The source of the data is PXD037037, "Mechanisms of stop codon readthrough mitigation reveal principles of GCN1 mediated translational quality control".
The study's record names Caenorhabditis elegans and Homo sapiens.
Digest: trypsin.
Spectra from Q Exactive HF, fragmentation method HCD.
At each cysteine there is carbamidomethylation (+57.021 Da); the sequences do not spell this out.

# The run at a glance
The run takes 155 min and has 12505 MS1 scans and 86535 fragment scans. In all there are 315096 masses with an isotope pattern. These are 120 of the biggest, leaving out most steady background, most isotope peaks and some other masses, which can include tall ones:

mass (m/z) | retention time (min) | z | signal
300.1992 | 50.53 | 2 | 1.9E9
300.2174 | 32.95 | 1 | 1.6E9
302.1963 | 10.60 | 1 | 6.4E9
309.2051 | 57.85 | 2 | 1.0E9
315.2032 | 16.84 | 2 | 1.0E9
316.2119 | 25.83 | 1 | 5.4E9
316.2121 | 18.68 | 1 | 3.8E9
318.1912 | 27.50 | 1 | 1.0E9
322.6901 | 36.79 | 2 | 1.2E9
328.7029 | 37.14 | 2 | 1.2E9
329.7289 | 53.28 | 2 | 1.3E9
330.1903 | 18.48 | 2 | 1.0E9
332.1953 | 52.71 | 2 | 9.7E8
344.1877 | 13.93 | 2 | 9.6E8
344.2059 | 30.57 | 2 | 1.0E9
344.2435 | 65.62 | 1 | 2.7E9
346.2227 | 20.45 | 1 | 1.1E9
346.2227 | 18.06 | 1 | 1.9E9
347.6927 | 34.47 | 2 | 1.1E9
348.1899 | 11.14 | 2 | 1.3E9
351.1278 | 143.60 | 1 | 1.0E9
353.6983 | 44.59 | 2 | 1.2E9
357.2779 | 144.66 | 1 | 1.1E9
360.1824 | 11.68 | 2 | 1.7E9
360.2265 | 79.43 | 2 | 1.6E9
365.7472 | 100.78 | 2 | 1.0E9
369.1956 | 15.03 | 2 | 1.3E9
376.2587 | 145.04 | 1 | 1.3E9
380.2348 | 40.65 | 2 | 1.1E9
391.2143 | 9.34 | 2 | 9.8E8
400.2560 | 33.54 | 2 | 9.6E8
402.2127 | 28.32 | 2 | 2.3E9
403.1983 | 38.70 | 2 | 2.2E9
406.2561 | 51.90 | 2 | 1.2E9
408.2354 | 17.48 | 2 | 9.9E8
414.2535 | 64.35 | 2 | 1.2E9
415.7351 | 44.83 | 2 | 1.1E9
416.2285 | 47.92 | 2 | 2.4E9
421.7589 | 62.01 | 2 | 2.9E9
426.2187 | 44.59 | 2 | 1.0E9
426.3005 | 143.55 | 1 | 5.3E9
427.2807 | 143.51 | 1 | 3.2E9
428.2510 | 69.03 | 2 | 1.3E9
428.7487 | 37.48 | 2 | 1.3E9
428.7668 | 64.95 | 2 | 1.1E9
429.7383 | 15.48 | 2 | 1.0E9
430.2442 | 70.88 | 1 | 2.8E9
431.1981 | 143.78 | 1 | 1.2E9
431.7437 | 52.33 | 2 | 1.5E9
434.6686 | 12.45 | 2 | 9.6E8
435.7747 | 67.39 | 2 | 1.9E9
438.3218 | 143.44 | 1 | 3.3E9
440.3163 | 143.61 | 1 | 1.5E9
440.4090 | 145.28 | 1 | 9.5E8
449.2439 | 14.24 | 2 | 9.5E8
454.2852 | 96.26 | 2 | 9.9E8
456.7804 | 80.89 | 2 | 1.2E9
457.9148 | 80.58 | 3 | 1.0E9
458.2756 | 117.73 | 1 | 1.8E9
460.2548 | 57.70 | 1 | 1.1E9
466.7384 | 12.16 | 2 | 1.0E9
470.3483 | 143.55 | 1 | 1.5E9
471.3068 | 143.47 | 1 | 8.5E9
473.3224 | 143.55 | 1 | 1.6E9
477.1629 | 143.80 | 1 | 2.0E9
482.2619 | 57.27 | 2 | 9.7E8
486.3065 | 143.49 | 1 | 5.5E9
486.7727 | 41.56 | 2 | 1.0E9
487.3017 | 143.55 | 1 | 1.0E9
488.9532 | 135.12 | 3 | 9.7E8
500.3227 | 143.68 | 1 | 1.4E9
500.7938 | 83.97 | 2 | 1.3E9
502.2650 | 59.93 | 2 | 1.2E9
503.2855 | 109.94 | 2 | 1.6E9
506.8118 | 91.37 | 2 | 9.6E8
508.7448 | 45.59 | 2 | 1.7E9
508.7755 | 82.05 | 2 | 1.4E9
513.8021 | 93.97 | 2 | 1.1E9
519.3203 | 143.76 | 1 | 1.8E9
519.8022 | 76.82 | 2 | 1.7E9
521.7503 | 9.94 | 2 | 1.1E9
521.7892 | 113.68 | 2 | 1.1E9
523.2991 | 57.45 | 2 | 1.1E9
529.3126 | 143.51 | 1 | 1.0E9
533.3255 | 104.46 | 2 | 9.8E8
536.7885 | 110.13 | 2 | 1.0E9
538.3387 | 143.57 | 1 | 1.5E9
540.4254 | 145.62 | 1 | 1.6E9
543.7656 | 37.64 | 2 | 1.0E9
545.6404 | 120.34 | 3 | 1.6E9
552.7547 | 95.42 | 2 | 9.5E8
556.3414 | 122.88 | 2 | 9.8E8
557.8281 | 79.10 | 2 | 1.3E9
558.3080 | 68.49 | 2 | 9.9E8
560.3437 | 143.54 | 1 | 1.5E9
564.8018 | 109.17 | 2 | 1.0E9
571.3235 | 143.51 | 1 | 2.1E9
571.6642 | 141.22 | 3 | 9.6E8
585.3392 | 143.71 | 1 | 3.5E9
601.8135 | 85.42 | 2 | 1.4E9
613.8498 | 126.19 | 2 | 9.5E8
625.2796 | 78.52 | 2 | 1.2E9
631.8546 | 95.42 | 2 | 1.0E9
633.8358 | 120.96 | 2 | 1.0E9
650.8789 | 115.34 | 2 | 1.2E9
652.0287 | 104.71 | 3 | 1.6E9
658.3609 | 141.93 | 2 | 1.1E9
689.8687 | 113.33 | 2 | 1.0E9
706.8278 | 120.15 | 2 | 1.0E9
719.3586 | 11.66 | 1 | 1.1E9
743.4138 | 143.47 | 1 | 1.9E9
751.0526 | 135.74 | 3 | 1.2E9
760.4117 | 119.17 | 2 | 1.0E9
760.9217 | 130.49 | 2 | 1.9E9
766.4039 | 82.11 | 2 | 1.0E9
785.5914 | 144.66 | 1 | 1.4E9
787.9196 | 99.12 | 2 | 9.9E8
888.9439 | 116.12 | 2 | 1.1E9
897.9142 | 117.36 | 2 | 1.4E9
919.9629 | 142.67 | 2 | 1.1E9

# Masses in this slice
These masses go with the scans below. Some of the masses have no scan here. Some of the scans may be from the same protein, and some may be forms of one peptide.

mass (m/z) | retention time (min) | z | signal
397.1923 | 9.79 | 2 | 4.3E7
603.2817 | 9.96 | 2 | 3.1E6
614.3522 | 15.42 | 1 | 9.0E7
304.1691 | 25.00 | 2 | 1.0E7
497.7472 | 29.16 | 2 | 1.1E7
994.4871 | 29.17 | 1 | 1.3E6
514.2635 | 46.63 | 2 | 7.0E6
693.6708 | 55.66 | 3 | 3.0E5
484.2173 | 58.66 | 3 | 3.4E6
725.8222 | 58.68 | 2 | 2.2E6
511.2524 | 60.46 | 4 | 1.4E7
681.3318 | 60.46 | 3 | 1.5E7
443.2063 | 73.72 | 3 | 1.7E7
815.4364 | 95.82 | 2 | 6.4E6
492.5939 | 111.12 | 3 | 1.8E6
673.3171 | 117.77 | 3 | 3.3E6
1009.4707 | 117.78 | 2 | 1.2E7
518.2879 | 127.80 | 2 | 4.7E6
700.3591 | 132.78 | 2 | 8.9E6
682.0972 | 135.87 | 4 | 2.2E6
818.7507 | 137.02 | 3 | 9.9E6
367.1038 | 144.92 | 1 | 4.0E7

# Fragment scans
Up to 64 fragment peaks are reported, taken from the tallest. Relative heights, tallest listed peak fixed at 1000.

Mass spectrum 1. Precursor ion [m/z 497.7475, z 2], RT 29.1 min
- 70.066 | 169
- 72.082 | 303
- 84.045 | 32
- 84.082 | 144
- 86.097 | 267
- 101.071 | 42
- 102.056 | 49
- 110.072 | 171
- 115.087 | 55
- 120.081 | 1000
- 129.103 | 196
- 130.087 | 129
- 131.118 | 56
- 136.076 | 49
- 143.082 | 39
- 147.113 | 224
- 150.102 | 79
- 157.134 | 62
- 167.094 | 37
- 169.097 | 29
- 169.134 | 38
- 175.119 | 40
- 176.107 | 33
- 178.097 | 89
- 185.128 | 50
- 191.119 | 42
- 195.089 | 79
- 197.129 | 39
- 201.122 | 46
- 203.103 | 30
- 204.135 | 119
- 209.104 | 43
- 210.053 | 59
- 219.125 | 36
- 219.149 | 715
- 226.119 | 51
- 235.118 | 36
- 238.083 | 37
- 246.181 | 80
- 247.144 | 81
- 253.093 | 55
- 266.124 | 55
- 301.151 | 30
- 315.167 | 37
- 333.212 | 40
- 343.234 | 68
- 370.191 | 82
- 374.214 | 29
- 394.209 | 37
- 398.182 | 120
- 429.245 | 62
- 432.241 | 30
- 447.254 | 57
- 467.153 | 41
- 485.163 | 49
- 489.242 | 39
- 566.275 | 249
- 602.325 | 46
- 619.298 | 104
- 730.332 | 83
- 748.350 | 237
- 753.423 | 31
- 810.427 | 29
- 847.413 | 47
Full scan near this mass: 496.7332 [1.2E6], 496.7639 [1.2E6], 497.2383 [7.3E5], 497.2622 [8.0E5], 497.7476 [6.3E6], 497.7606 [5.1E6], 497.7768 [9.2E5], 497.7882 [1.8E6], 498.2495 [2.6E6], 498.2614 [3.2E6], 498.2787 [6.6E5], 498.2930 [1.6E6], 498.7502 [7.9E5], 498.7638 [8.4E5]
Likeliest peptide: FVEGDNSVK
Probability correct: 99%
Annotated peaks: {"imm. V": 72.082, "imm. E-H2O": 84.045, "imm. K-NH3": 84.082, "imm. E": 102.056, "imm. F": 120.081, "y1-H2O": 129.103, "y1-NH3": 130.087, "y1": 147.113, "a2": 219.149, "y2": 246.181, "b2": 247.144, "y6-H2O++": 301.151, "y3": 333.212, "y4-H2O": 429.245, "y4": 447.254, "y6": 619.298, "y7-H2O": 730.332, "y7": 748.350, "y8": 847.413}

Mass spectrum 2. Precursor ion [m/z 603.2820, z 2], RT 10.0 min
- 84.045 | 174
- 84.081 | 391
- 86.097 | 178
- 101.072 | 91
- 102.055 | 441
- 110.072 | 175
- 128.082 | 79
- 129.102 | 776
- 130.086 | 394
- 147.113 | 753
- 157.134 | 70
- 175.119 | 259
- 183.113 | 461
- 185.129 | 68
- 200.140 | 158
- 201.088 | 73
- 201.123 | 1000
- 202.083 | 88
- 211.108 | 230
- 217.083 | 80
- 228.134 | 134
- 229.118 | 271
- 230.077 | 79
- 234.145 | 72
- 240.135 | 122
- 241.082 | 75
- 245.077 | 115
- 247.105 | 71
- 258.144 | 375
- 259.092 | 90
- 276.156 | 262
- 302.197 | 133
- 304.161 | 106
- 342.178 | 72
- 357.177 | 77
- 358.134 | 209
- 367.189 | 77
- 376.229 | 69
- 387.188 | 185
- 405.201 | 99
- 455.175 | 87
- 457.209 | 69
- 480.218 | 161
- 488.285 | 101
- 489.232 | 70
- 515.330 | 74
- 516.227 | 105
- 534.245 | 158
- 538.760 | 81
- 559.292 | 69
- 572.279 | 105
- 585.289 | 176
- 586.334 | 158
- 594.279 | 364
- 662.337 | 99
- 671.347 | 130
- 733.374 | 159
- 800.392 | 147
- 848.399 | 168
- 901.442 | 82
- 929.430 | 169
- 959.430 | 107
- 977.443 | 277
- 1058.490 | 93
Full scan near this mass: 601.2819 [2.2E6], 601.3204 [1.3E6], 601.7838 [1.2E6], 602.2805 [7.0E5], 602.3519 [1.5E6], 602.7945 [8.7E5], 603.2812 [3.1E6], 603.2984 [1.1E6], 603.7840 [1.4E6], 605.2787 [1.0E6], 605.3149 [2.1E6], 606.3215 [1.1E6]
Likeliest peptide: EVEDAKEEEK
Probability correct: 99%
Annotated peaks: {"imm. E-H2O": 84.045, "imm. K-NH3": 84.081, "a1": 102.055, "y1-H2O": 129.102, "y1-NH3": 130.086, "y1": 147.113, "internal AK": 200.140, "a2": 201.123, "b2-H2O": 211.108, "internal ED-CO": 217.083, "b2": 229.118, "internal EE-H2O": 241.082, "internal ED": 245.077, "y2-H2O": 258.144, "internal EE": 259.092, "y2": 276.156, "y6++": 367.189, "y3-H2O": 387.188, "y3": 405.201, "b4-H2O": 455.175, "y8-H2O++": 480.218, "y8++": 489.232, "y4-H2O": 516.227, "y4": 534.245, "y9++": 538.760, "parent-H2O++": 594.279, "y5": 662.337, "y6": 733.374, "y7": 848.399, "y8-H2O": 959.430, "y8": 977.443, "y9-H2O": 1058.490}

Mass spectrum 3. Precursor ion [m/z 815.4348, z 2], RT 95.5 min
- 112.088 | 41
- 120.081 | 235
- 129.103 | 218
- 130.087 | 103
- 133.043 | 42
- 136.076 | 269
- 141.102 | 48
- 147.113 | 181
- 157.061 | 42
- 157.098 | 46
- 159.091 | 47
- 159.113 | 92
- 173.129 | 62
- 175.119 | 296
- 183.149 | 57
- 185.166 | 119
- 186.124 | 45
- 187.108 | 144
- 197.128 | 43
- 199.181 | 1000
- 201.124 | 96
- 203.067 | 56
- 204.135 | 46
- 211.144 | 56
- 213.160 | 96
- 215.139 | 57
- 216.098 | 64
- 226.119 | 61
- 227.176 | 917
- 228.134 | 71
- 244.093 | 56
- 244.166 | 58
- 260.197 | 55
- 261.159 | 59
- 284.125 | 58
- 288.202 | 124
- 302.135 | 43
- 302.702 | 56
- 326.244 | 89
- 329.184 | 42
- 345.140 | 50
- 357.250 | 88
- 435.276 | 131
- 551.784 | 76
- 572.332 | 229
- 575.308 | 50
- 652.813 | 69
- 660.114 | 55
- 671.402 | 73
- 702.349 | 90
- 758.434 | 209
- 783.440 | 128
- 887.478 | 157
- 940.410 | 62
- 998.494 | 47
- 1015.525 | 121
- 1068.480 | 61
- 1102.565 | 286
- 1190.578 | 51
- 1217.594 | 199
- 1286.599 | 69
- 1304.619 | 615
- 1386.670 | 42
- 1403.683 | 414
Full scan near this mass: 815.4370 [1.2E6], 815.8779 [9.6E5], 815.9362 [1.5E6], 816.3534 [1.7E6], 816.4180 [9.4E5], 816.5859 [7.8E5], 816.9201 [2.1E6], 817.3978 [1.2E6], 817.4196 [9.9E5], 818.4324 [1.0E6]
Likeliest peptide: IIVSDSQESVHFLR
Probability correct: 99%
Annotated peaks: {"imm. R-NH3": 112.088, "imm. F": 120.081, "internal VS-CO": 159.113, "y1": 175.119, "internal IV-CO": 185.166, "internal VS": 187.108, "a2": 199.181, "internal SD": 203.067, "internal IV": 213.160, "internal SQ": 216.098, "b2": 227.176, "internal FL": 261.159, "internal VSD-H2O": 284.125, "y2": 288.202, "internal VSD": 302.135, "b3": 326.244, "internal SQE": 345.140, "y3": 435.276, "y9++": 551.784, "y4": 572.332, "y11++": 652.813, "y5": 671.402, "y12++": 702.349, "y6": 758.434, "y7": 887.478, "y8-NH3": 998.494, "y8": 1015.525, "y9": 1102.565, "y10": 1217.594, "y11-H2O": 1286.599, "y11": 1304.619, "y12-NH3": 1386.670, "y12": 1403.683}

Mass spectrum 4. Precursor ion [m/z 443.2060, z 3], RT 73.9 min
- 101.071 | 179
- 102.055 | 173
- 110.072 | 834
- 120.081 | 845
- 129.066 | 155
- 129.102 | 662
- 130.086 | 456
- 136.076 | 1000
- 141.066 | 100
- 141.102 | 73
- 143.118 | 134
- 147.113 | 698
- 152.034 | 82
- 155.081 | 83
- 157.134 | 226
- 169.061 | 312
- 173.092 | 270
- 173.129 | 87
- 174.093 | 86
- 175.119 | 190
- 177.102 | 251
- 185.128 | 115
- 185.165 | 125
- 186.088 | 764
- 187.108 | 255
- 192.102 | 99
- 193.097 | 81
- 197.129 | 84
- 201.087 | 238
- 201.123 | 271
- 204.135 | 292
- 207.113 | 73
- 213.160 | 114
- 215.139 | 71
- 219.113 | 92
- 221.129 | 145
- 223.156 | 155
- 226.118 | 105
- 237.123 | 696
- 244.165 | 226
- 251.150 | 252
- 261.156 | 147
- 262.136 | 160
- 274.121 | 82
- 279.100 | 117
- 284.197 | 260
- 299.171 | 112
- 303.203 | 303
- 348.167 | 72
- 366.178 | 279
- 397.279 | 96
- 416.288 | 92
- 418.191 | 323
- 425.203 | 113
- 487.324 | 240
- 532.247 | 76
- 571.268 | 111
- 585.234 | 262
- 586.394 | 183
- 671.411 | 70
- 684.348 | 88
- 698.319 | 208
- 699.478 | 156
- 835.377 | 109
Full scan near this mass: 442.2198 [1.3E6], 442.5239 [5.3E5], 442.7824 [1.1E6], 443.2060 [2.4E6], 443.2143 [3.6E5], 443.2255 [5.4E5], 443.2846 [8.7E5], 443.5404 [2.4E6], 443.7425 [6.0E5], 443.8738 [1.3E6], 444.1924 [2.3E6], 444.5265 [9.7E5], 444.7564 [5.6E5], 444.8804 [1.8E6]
Likeliest peptide: TYDLHICYDK
Probability correct: 99%
Annotated peaks: {"imm. H": 110.072, "y1-H2O": 129.102, "y1-NH3": 130.086, "imm. Y": 136.076, "y1": 147.113, "a2": 237.123, "internal DLH": 366.178, "y6++": 418.191, "y3": 425.203, "y8++": 532.247, "y4": 585.234, "y5": 698.319, "y6": 835.377}

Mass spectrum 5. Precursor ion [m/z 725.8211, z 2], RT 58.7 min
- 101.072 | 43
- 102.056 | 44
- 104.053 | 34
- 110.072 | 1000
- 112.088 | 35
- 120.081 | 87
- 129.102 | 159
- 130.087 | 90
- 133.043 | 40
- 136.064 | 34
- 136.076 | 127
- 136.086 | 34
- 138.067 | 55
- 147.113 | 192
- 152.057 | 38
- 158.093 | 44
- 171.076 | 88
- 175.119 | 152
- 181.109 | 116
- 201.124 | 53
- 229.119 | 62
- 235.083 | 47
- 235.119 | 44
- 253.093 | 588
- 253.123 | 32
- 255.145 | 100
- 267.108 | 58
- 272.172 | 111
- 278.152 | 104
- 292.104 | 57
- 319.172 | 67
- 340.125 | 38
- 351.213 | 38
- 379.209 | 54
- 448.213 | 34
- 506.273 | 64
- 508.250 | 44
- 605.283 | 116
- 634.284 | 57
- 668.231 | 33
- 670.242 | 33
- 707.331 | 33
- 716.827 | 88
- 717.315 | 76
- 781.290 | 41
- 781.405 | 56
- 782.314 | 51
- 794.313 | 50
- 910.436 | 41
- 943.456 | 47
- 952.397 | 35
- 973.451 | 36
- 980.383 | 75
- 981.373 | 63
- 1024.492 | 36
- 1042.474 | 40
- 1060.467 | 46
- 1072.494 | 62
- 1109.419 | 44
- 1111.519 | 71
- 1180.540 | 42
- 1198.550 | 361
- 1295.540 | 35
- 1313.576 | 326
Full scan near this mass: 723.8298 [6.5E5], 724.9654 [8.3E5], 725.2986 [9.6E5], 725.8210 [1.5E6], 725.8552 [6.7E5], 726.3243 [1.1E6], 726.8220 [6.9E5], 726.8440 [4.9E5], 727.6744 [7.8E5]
Likeliest peptide: HDSSNEFQSFPR
Probability correct: 99%
Annotated peaks: {"imm. Q": 101.072, "imm. E": 102.056, "imm. H": 110.072, "imm. R-NH3": 112.088, "imm. F": 120.081, "y1-NH3": 158.093, "y1": 175.119, "b2-H2O": 235.083, "b2": 253.093, "y2-NH3": 255.145, "y2": 272.172, "b3": 340.125, "y4": 506.273, "b6": 670.242, "parent-NH3++": 717.315, "y6": 781.405, "y7": 910.436, "y8": 1024.492, "y9": 1111.519, "y10-H2O": 1180.540, "y10": 1198.550, "y11": 1313.576}

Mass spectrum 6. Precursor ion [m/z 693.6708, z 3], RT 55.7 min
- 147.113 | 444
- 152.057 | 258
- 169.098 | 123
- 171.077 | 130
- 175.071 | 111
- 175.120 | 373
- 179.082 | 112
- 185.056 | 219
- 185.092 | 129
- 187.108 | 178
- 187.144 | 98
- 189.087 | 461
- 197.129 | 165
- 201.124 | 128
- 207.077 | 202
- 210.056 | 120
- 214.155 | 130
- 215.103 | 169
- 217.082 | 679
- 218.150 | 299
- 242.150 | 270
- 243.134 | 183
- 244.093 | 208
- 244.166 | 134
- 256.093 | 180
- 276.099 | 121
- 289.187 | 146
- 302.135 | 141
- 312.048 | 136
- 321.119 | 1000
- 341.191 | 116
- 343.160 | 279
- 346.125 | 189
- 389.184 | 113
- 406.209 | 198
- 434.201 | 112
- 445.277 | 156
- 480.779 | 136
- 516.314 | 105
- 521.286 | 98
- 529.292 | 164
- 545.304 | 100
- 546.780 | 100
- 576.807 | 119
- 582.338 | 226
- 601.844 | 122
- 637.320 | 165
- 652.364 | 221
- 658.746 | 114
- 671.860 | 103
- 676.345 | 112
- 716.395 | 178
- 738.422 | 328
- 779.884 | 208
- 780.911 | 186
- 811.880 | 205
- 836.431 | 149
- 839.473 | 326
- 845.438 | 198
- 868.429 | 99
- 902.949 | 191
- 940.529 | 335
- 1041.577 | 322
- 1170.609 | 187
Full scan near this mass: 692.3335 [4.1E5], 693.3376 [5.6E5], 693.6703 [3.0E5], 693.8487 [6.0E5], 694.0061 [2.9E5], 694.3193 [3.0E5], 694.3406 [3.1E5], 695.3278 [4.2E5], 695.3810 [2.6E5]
Likeliest peptide: DSADEEQTLEAGPVARPHR with an M+1 precursor
Probability correct: 99%
Annotated peaks: {"a2": 175.071, "y1": 175.120, "b2-H2O": 185.056, "b3-H2O": 256.093, "y9++": 480.779, "y10++": 545.304, "y11++": 601.844, "y12++": 652.364, "y13++": 716.395, "y14++": 780.911, "y15-H2O++": 836.431, "y15++": 845.438, "y16++": 902.949}

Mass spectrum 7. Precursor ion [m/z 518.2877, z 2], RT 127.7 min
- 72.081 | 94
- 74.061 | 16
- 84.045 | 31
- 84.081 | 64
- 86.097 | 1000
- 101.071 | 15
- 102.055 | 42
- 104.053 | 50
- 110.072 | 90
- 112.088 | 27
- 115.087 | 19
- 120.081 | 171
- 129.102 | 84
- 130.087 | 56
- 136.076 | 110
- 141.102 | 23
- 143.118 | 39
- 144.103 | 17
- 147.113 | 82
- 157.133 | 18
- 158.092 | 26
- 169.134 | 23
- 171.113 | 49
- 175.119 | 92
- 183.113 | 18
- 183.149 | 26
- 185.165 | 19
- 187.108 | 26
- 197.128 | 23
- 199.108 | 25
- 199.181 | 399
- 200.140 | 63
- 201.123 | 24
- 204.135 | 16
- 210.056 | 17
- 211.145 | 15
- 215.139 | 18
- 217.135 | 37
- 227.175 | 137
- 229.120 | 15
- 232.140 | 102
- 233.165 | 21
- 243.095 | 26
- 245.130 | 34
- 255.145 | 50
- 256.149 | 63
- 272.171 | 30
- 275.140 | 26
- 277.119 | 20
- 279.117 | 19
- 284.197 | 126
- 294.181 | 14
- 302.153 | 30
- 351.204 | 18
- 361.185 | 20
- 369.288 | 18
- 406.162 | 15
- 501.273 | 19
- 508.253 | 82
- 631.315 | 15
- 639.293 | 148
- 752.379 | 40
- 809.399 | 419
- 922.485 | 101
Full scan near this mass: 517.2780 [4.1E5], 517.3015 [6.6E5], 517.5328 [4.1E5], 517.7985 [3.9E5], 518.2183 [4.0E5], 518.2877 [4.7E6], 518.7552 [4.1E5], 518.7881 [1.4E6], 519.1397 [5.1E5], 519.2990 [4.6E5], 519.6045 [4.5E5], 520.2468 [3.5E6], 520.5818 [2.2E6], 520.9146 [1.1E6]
Likeliest peptide: ILGLMFEGR
Probability correct: 99%
Annotated peaks: {"imm. E-H2O": 84.045, "imm. L/I": 86.097, "imm. E": 102.055, "imm. M": 104.053, "imm. R-NH3": 112.088, "imm. F": 120.081, "internal LG-CO": 143.118, "y1-NH3": 158.092, "internal LG": 171.113, "y1": 175.119, "a2": 199.181, "b2": 227.175, "y2": 232.140, "internal FE": 277.119, "internal MF": 279.117, "b3": 284.197, "internal GLM": 302.153, "y3": 361.185, "y4": 508.253, "y5": 639.293, "y6": 752.379, "y7": 809.399, "y8": 922.485}

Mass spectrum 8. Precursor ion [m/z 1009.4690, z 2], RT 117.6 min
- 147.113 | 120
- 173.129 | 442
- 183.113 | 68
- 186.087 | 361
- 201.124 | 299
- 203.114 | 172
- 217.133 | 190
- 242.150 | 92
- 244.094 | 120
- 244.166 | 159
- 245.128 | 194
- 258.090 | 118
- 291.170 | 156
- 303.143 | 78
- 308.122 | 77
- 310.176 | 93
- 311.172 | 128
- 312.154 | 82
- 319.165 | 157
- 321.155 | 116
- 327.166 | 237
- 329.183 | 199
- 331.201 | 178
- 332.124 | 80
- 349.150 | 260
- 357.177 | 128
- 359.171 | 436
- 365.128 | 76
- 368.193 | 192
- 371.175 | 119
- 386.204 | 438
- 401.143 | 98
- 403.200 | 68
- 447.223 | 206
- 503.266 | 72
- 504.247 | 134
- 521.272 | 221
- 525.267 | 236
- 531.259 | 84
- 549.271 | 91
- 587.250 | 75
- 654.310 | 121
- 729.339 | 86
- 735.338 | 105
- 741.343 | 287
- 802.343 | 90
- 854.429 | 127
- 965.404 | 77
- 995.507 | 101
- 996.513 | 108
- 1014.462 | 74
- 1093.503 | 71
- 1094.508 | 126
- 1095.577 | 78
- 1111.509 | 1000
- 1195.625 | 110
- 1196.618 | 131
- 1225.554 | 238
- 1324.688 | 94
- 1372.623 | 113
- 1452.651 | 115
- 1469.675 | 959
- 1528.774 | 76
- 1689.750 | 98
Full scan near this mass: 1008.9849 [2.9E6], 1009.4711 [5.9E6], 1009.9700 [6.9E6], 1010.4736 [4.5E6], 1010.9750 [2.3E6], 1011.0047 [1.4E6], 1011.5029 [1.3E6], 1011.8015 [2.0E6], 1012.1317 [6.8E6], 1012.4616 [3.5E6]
Likeliest peptide: SLQGYPFNPCLSETNYK
Probability correct: 99%
Annotated peaks: {"y1": 147.113, "a2": 173.129, "b2-H2O": 183.113, "internal QG": 186.087, "b2": 201.124, "internal PF-CO": 217.133, "internal LQ": 242.150, "internal PF": 245.128, "internal PC": 258.090, "y2": 310.176, "b3-H2O": 311.172, "b3-NH3": 312.154, "b3": 329.183, "internal QGY": 349.150, "internal PFN": 359.171, "b4-H2O": 368.193, "internal PCL": 371.175, "b4": 386.204, "a5": 521.272, "y4": 525.267, "b5-H2O": 531.259, "b5": 549.271, "internal PCLSE": 587.250, "y5": 654.310, "internal PFNPCL": 729.339, "y12++": 735.338, "y6": 741.343, "y7": 854.429, "y8": 1014.462, "y9-H2O": 1093.503, "y9": 1111.509, "y10": 1225.554, "y11": 1372.623, "y12-NH3": 1452.651, "y12": 1469.675, "y14": 1689.750}

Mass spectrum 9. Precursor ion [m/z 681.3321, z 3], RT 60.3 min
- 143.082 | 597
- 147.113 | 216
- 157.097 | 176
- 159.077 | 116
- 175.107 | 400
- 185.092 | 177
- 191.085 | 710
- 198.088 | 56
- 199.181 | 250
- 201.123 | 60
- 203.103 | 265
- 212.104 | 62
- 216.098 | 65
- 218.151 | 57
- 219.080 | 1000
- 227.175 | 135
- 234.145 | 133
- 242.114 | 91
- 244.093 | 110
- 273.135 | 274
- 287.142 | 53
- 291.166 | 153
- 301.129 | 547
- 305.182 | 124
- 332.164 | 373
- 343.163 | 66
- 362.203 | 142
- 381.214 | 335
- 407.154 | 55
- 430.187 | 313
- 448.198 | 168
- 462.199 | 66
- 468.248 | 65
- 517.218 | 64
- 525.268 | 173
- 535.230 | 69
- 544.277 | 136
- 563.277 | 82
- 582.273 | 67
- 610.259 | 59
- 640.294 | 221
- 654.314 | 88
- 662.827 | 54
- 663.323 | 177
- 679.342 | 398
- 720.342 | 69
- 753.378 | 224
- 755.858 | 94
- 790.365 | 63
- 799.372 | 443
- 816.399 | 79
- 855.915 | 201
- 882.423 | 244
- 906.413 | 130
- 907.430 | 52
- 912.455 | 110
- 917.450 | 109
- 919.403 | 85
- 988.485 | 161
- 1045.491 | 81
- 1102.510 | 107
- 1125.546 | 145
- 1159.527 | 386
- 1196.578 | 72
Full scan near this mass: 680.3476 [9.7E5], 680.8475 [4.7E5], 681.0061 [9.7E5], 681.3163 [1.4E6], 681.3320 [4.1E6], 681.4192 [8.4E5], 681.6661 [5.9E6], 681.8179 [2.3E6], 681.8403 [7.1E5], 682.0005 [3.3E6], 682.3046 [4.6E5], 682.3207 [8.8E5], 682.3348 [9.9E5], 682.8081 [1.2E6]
Likeliest peptide: SMLISADQAHATHPNYSAK
Probability correct: 99%
Annotated peaks: {"y1": 147.113, "internal SA": 159.077, "a2": 191.085, "internal LI-CO": 199.181, "y2-NH3": 201.123, "internal PN": 212.104, "internal DQ-CO": 216.098, "y2": 218.151, "b2": 219.080, "internal LI": 227.175, "internal DQ": 244.093, "y3": 305.182, "b3": 332.164, "internal PNYS": 462.199, "y4": 468.248, "b11++": 563.277, "y12-NH3++": 654.314, "y12++": 662.827, "y6": 679.342, "y13++": 720.342, "y14++": 755.858, "y15-H2O++": 790.365, "y15++": 799.372, "y7": 816.399, "y16++": 855.915, "y17++": 912.455, "b9": 917.450, "y9": 988.485, "b11": 1125.546, "y11": 1196.578}

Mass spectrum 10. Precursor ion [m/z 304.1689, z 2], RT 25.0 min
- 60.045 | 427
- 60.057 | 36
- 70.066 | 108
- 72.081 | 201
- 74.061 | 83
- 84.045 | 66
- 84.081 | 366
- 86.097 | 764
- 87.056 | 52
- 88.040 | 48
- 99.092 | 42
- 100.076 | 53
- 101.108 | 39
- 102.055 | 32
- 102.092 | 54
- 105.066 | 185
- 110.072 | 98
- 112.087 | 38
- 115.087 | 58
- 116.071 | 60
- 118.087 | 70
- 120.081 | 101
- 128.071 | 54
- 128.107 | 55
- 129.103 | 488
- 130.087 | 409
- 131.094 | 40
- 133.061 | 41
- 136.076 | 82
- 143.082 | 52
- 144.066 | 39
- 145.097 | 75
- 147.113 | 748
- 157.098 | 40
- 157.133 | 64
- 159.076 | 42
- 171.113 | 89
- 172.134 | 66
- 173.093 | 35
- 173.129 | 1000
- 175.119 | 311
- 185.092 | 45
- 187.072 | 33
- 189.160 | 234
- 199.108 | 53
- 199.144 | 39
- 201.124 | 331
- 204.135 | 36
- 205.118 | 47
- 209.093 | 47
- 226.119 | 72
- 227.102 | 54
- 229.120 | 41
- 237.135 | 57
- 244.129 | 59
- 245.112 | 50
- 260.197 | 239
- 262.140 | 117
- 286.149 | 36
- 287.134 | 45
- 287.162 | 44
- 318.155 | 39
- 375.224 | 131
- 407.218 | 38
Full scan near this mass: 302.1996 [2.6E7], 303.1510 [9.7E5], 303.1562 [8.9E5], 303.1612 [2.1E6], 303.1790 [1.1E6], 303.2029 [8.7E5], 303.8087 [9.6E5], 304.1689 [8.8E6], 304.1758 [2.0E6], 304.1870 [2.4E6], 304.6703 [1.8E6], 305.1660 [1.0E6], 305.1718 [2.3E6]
Likeliest peptide: unassigned

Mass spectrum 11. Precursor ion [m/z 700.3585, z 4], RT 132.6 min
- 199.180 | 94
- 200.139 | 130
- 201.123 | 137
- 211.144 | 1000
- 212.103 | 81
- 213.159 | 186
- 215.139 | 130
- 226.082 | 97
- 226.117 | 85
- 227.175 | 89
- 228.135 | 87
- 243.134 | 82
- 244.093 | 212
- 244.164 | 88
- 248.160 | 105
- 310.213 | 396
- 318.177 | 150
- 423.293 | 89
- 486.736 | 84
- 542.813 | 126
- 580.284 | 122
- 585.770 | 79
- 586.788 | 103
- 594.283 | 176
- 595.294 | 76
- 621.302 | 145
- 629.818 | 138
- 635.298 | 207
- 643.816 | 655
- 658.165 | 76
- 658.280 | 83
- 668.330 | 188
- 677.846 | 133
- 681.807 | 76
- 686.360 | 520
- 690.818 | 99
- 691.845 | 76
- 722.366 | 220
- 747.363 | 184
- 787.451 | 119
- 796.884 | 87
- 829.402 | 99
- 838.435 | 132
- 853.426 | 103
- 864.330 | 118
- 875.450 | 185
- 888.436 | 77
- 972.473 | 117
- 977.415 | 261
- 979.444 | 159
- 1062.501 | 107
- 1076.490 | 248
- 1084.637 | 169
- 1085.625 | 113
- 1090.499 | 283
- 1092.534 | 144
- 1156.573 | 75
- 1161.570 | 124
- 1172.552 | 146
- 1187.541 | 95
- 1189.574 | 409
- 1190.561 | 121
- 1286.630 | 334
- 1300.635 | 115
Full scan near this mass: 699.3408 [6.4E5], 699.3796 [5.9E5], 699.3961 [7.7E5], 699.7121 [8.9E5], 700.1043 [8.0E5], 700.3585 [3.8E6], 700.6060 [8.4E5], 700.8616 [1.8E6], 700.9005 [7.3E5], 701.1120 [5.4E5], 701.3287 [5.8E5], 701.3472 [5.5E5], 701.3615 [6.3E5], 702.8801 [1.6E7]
Likeliest peptide: VAVHPSMPCLIVIETDHASYTEVTK with an M+1 precursor
Probability correct: 90%
Annotated peaks: {"y2": 248.160, "y12-H2O++": 681.807, "y12++": 690.818, "b7": 722.366, "y13++": 747.363, "y14++": 796.884, "y15++": 853.426, "b9": 979.444, "b10": 1092.534, "b21++": 1161.570}

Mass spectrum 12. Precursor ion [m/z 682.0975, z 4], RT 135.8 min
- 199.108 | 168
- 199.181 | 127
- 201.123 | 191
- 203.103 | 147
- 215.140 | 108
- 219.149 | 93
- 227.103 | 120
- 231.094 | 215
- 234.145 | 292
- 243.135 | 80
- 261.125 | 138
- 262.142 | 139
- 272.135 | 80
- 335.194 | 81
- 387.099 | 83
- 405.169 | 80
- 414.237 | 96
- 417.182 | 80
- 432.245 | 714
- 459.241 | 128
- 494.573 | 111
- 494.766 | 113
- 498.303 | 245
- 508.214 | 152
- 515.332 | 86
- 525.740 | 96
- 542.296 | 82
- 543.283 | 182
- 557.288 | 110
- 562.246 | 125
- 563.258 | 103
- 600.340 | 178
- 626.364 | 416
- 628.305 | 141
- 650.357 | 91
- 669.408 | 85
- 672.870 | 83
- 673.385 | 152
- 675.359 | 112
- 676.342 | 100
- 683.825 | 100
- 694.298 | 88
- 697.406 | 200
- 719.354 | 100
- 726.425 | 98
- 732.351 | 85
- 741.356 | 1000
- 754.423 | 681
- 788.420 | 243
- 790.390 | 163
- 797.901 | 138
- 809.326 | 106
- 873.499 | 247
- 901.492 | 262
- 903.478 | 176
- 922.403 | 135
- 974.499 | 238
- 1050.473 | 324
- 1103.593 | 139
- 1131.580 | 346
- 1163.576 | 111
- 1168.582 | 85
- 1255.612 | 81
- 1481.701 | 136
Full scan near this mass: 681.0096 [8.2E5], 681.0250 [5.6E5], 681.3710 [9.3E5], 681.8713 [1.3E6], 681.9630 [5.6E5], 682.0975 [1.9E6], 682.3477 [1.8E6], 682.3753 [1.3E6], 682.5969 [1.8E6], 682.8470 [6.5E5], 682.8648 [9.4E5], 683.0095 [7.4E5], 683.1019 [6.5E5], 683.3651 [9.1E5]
Likeliest peptide: DRLLQAGFTELPESGHWDIQPTSK
Probability correct: 99%
Annotated peaks: {"internal PT": 199.108, "internal EL-CO": 215.140, "internal PE": 227.103, "y2": 234.145, "internal EL": 243.135, "b2": 272.135, "y3": 335.194, "y4-H2O": 414.237, "y4": 432.245, "y13+++": 494.573, "b4": 498.303, "internal PESGH": 508.214, "y5-H2O": 542.296, "y5-NH3": 543.283, "b10-H2O++": 557.288, "b5": 626.364, "y11++": 628.305, "a6": 669.408, "y6": 673.385, "y12-H2O++": 683.825, "internal PESGHW": 694.298, "b6": 697.406, "a7": 726.425, "y13-H2O++": 732.351, "y13++": 741.356, "b7": 754.423, "y7": 788.420, "y14++": 797.901, "a8": 873.499, "b8": 901.492, "y8": 974.499, "a10": 1103.593, "b10": 1131.580, "y10": 1168.582, "y11": 1255.612, "y13": 1481.701}

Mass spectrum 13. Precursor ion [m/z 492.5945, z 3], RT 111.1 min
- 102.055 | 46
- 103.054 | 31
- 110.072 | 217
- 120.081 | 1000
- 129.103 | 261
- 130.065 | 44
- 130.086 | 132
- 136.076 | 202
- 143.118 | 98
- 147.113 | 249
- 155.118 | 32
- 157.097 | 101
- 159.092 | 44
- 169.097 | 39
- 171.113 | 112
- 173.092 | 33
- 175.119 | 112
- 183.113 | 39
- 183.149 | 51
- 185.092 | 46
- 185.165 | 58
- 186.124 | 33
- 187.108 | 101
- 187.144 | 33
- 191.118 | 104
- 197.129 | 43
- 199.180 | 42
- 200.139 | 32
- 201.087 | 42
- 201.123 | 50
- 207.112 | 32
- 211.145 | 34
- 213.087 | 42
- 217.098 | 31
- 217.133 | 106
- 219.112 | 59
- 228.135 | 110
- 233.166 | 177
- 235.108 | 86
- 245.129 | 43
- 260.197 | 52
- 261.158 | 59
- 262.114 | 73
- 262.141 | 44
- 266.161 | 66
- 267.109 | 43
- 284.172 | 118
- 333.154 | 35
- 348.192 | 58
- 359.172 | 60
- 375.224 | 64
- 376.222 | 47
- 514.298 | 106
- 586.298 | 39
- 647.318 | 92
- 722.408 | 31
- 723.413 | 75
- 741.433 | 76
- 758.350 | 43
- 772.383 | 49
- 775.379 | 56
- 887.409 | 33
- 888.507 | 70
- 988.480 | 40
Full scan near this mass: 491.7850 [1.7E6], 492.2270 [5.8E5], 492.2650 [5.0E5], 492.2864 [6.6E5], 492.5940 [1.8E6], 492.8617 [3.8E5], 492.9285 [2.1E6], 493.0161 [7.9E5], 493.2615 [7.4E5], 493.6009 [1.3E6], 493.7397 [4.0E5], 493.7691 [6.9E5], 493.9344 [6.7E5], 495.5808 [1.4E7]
Likeliest peptide: LGVAFNVQSFEHK
Probability correct: 99%
Annotated peaks: {"imm. E": 102.055, "imm. H": 110.072, "imm. F": 120.081, "y1-H2O": 129.103, "y1-NH3": 130.086, "a2": 143.118, "y1": 147.113, "b2": 171.113, "y3++": 207.112, "internal GVA": 228.135, "y2-H2O": 266.161, "y2": 284.172, "internal AFN": 333.154, "y5": 647.318, "y6-NH3": 758.350, "y6": 775.379, "y8": 988.480}

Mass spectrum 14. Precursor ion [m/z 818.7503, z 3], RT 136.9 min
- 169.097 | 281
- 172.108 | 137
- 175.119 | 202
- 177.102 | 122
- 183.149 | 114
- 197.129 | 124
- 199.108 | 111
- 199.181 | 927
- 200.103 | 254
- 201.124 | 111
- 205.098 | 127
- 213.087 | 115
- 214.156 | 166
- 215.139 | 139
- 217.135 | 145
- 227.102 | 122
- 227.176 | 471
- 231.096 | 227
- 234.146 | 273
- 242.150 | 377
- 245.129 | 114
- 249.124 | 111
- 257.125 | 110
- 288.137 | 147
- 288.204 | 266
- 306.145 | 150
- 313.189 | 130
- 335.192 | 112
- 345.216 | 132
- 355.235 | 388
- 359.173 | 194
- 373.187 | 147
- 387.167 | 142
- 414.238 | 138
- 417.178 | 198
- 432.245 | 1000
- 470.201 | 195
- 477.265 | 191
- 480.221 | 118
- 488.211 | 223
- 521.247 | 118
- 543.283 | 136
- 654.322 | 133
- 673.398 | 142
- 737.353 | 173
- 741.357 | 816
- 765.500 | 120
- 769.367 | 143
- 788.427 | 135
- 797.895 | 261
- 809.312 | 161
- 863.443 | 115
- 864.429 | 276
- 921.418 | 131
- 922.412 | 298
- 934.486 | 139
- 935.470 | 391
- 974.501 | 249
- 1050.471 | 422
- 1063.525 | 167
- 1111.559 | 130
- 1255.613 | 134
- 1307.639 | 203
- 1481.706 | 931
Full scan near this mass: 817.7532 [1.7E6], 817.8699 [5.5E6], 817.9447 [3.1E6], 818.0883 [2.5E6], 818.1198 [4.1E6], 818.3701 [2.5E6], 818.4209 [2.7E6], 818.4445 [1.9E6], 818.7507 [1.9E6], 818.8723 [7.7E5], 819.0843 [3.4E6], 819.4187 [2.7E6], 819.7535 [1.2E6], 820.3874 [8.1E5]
Relative to scan 12, this peptide measures about 271.13 Da lighter. The peaks in common include scan 12's y4, y6, y7, y8, y11, y13, y13++ and y14++. Shifted by that mass: that scan's b4 to 227.176 (b2 here), b5 to 355.235 (b3 here).
Likeliest peptide: LLQAGFTELPESGHWDIQPTSK
Probability correct: 99%
Annotated peaks: {"internal QA-CO": 172.108, "internal GF-CO": 177.102, "internal PT": 199.108, "a2": 199.181, "internal QA": 200.103, "internal GF": 205.098, "internal LQ-CO": 214.156, "internal PE": 227.102, "b2": 227.176, "y2": 234.146, "internal LQ": 242.150, "internal FT": 249.124, "internal QAG": 257.125, "internal GFT-H2O": 288.137, "internal GFT": 306.145, "internal LQA": 313.189, "y3": 335.192, "b3": 355.235, "y4-H2O": 414.238, "y4": 432.245, "y5-NH3": 543.283, "y6": 673.398, "y13++": 741.357, "y7": 788.427, "y14++": 797.895, "y8": 974.501, "y9": 1111.559, "y11": 1255.613, "y13": 1481.706}

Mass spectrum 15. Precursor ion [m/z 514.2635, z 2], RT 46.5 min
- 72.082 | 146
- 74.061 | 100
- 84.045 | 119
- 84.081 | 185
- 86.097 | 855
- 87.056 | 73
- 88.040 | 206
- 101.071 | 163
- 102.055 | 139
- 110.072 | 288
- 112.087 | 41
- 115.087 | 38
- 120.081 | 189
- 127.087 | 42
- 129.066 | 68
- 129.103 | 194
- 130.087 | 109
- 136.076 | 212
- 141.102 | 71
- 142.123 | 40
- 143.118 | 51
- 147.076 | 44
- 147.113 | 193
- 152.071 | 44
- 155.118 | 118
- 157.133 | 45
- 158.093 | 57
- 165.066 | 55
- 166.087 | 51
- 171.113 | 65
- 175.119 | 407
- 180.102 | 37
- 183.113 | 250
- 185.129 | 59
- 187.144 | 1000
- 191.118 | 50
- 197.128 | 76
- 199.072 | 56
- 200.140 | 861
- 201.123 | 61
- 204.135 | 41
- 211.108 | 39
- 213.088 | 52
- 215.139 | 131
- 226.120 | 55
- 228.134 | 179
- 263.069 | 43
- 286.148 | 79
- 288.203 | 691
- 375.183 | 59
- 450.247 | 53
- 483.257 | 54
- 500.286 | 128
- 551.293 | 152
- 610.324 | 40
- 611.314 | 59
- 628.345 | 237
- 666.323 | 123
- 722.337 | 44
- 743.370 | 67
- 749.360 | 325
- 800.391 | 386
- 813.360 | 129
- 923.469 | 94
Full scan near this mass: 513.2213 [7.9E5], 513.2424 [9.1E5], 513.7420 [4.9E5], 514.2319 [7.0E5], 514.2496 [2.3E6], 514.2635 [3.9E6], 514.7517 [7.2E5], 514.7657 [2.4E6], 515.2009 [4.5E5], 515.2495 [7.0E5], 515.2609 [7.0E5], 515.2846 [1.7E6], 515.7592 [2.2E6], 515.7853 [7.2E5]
Likeliest peptide: NLGDQPDIR
Probability correct: 99%
Annotated peaks: {"imm. Q-NH3": 84.045, "imm. L/I": 86.097, "a1": 87.056, "imm. D": 88.040, "imm. Q": 101.071, "imm. R-NH3": 112.087, "internal LG-CO": 143.118, "y1-NH3": 158.093, "internal LG": 171.113, "y1": 175.119, "a2": 200.140, "b2-NH3": 211.108, "internal PD": 213.088, "internal QP": 226.120, "b2": 228.134, "y2": 288.203, "y4-NH3": 483.257, "y4": 500.286, "y5-NH3": 611.314, "y5": 628.345, "y6": 743.370, "y7": 800.391}

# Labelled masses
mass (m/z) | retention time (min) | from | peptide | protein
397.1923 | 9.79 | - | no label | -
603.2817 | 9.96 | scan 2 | EVEDAKEEEK | tgn-38
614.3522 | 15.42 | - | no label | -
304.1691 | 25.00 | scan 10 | no label | -
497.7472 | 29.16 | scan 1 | FVEGDNSVK | mrpl-50
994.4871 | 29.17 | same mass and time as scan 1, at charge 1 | FVEGDNSVK | mrpl-50
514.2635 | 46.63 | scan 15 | NLGDQPDIR | teg-4
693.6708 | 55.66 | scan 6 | DSADEEQTLEAGPVARPHR with an M+1 precursor | tgn-38
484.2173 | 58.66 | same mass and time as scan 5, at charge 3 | HDSSNEFQSFPR | tgn-38
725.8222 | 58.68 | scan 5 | HDSSNEFQSFPR | tgn-38
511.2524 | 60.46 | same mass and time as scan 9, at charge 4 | SMLISADQAHATHPNYSAK | dnpp-1
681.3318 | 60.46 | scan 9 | SMLISADQAHATHPNYSAK | dnpp-1
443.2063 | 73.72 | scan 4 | TYDLHICYDK | atg-3
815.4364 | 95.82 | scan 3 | IIVSDSQESVHFLR | teg-4
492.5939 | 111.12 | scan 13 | LGVAFNVQSFEHK | teg-4
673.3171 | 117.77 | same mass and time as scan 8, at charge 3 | SLQGYPFNPCLSETNYK | ZC434.8
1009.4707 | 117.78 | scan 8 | SLQGYPFNPCLSETNYK | ZC434.8
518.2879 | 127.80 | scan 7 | ILGLMFEGR | tgn-38
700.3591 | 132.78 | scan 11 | VAVHPSMPCLIVIETDHASYTEVTK with an M+1 precursor | teg-4
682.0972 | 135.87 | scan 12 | DRLLQAGFTELPESGHWDIQPTSK | dnpp-1
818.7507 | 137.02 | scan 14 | LLQAGFTELPESGHWDIQPTSK | dnpp-1
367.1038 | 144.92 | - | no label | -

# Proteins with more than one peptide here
- Scans 2, 5, 6 and 7: 4 peptides of Trans-Golgi network integral membrane protein 2 (tgn-38, G5EFW0). These scans cover residues 136-145, 225-255 and 290-298 of its 324 residues.
- Scans 3, 11, 13 and 15: 4 peptides of Splicing factor 3B subunit 3 (teg-4, O44985). These scans cover residues 261-269, 763-775, 781-805 and 1003-1016 of its 1220 residues.
- Scans 9, 12 and 14: 3 peptides of Aspartyl aminopeptidase (dnpp-1, Q19087). These scans cover residues 38-61 and 337-355 of its 470 residues.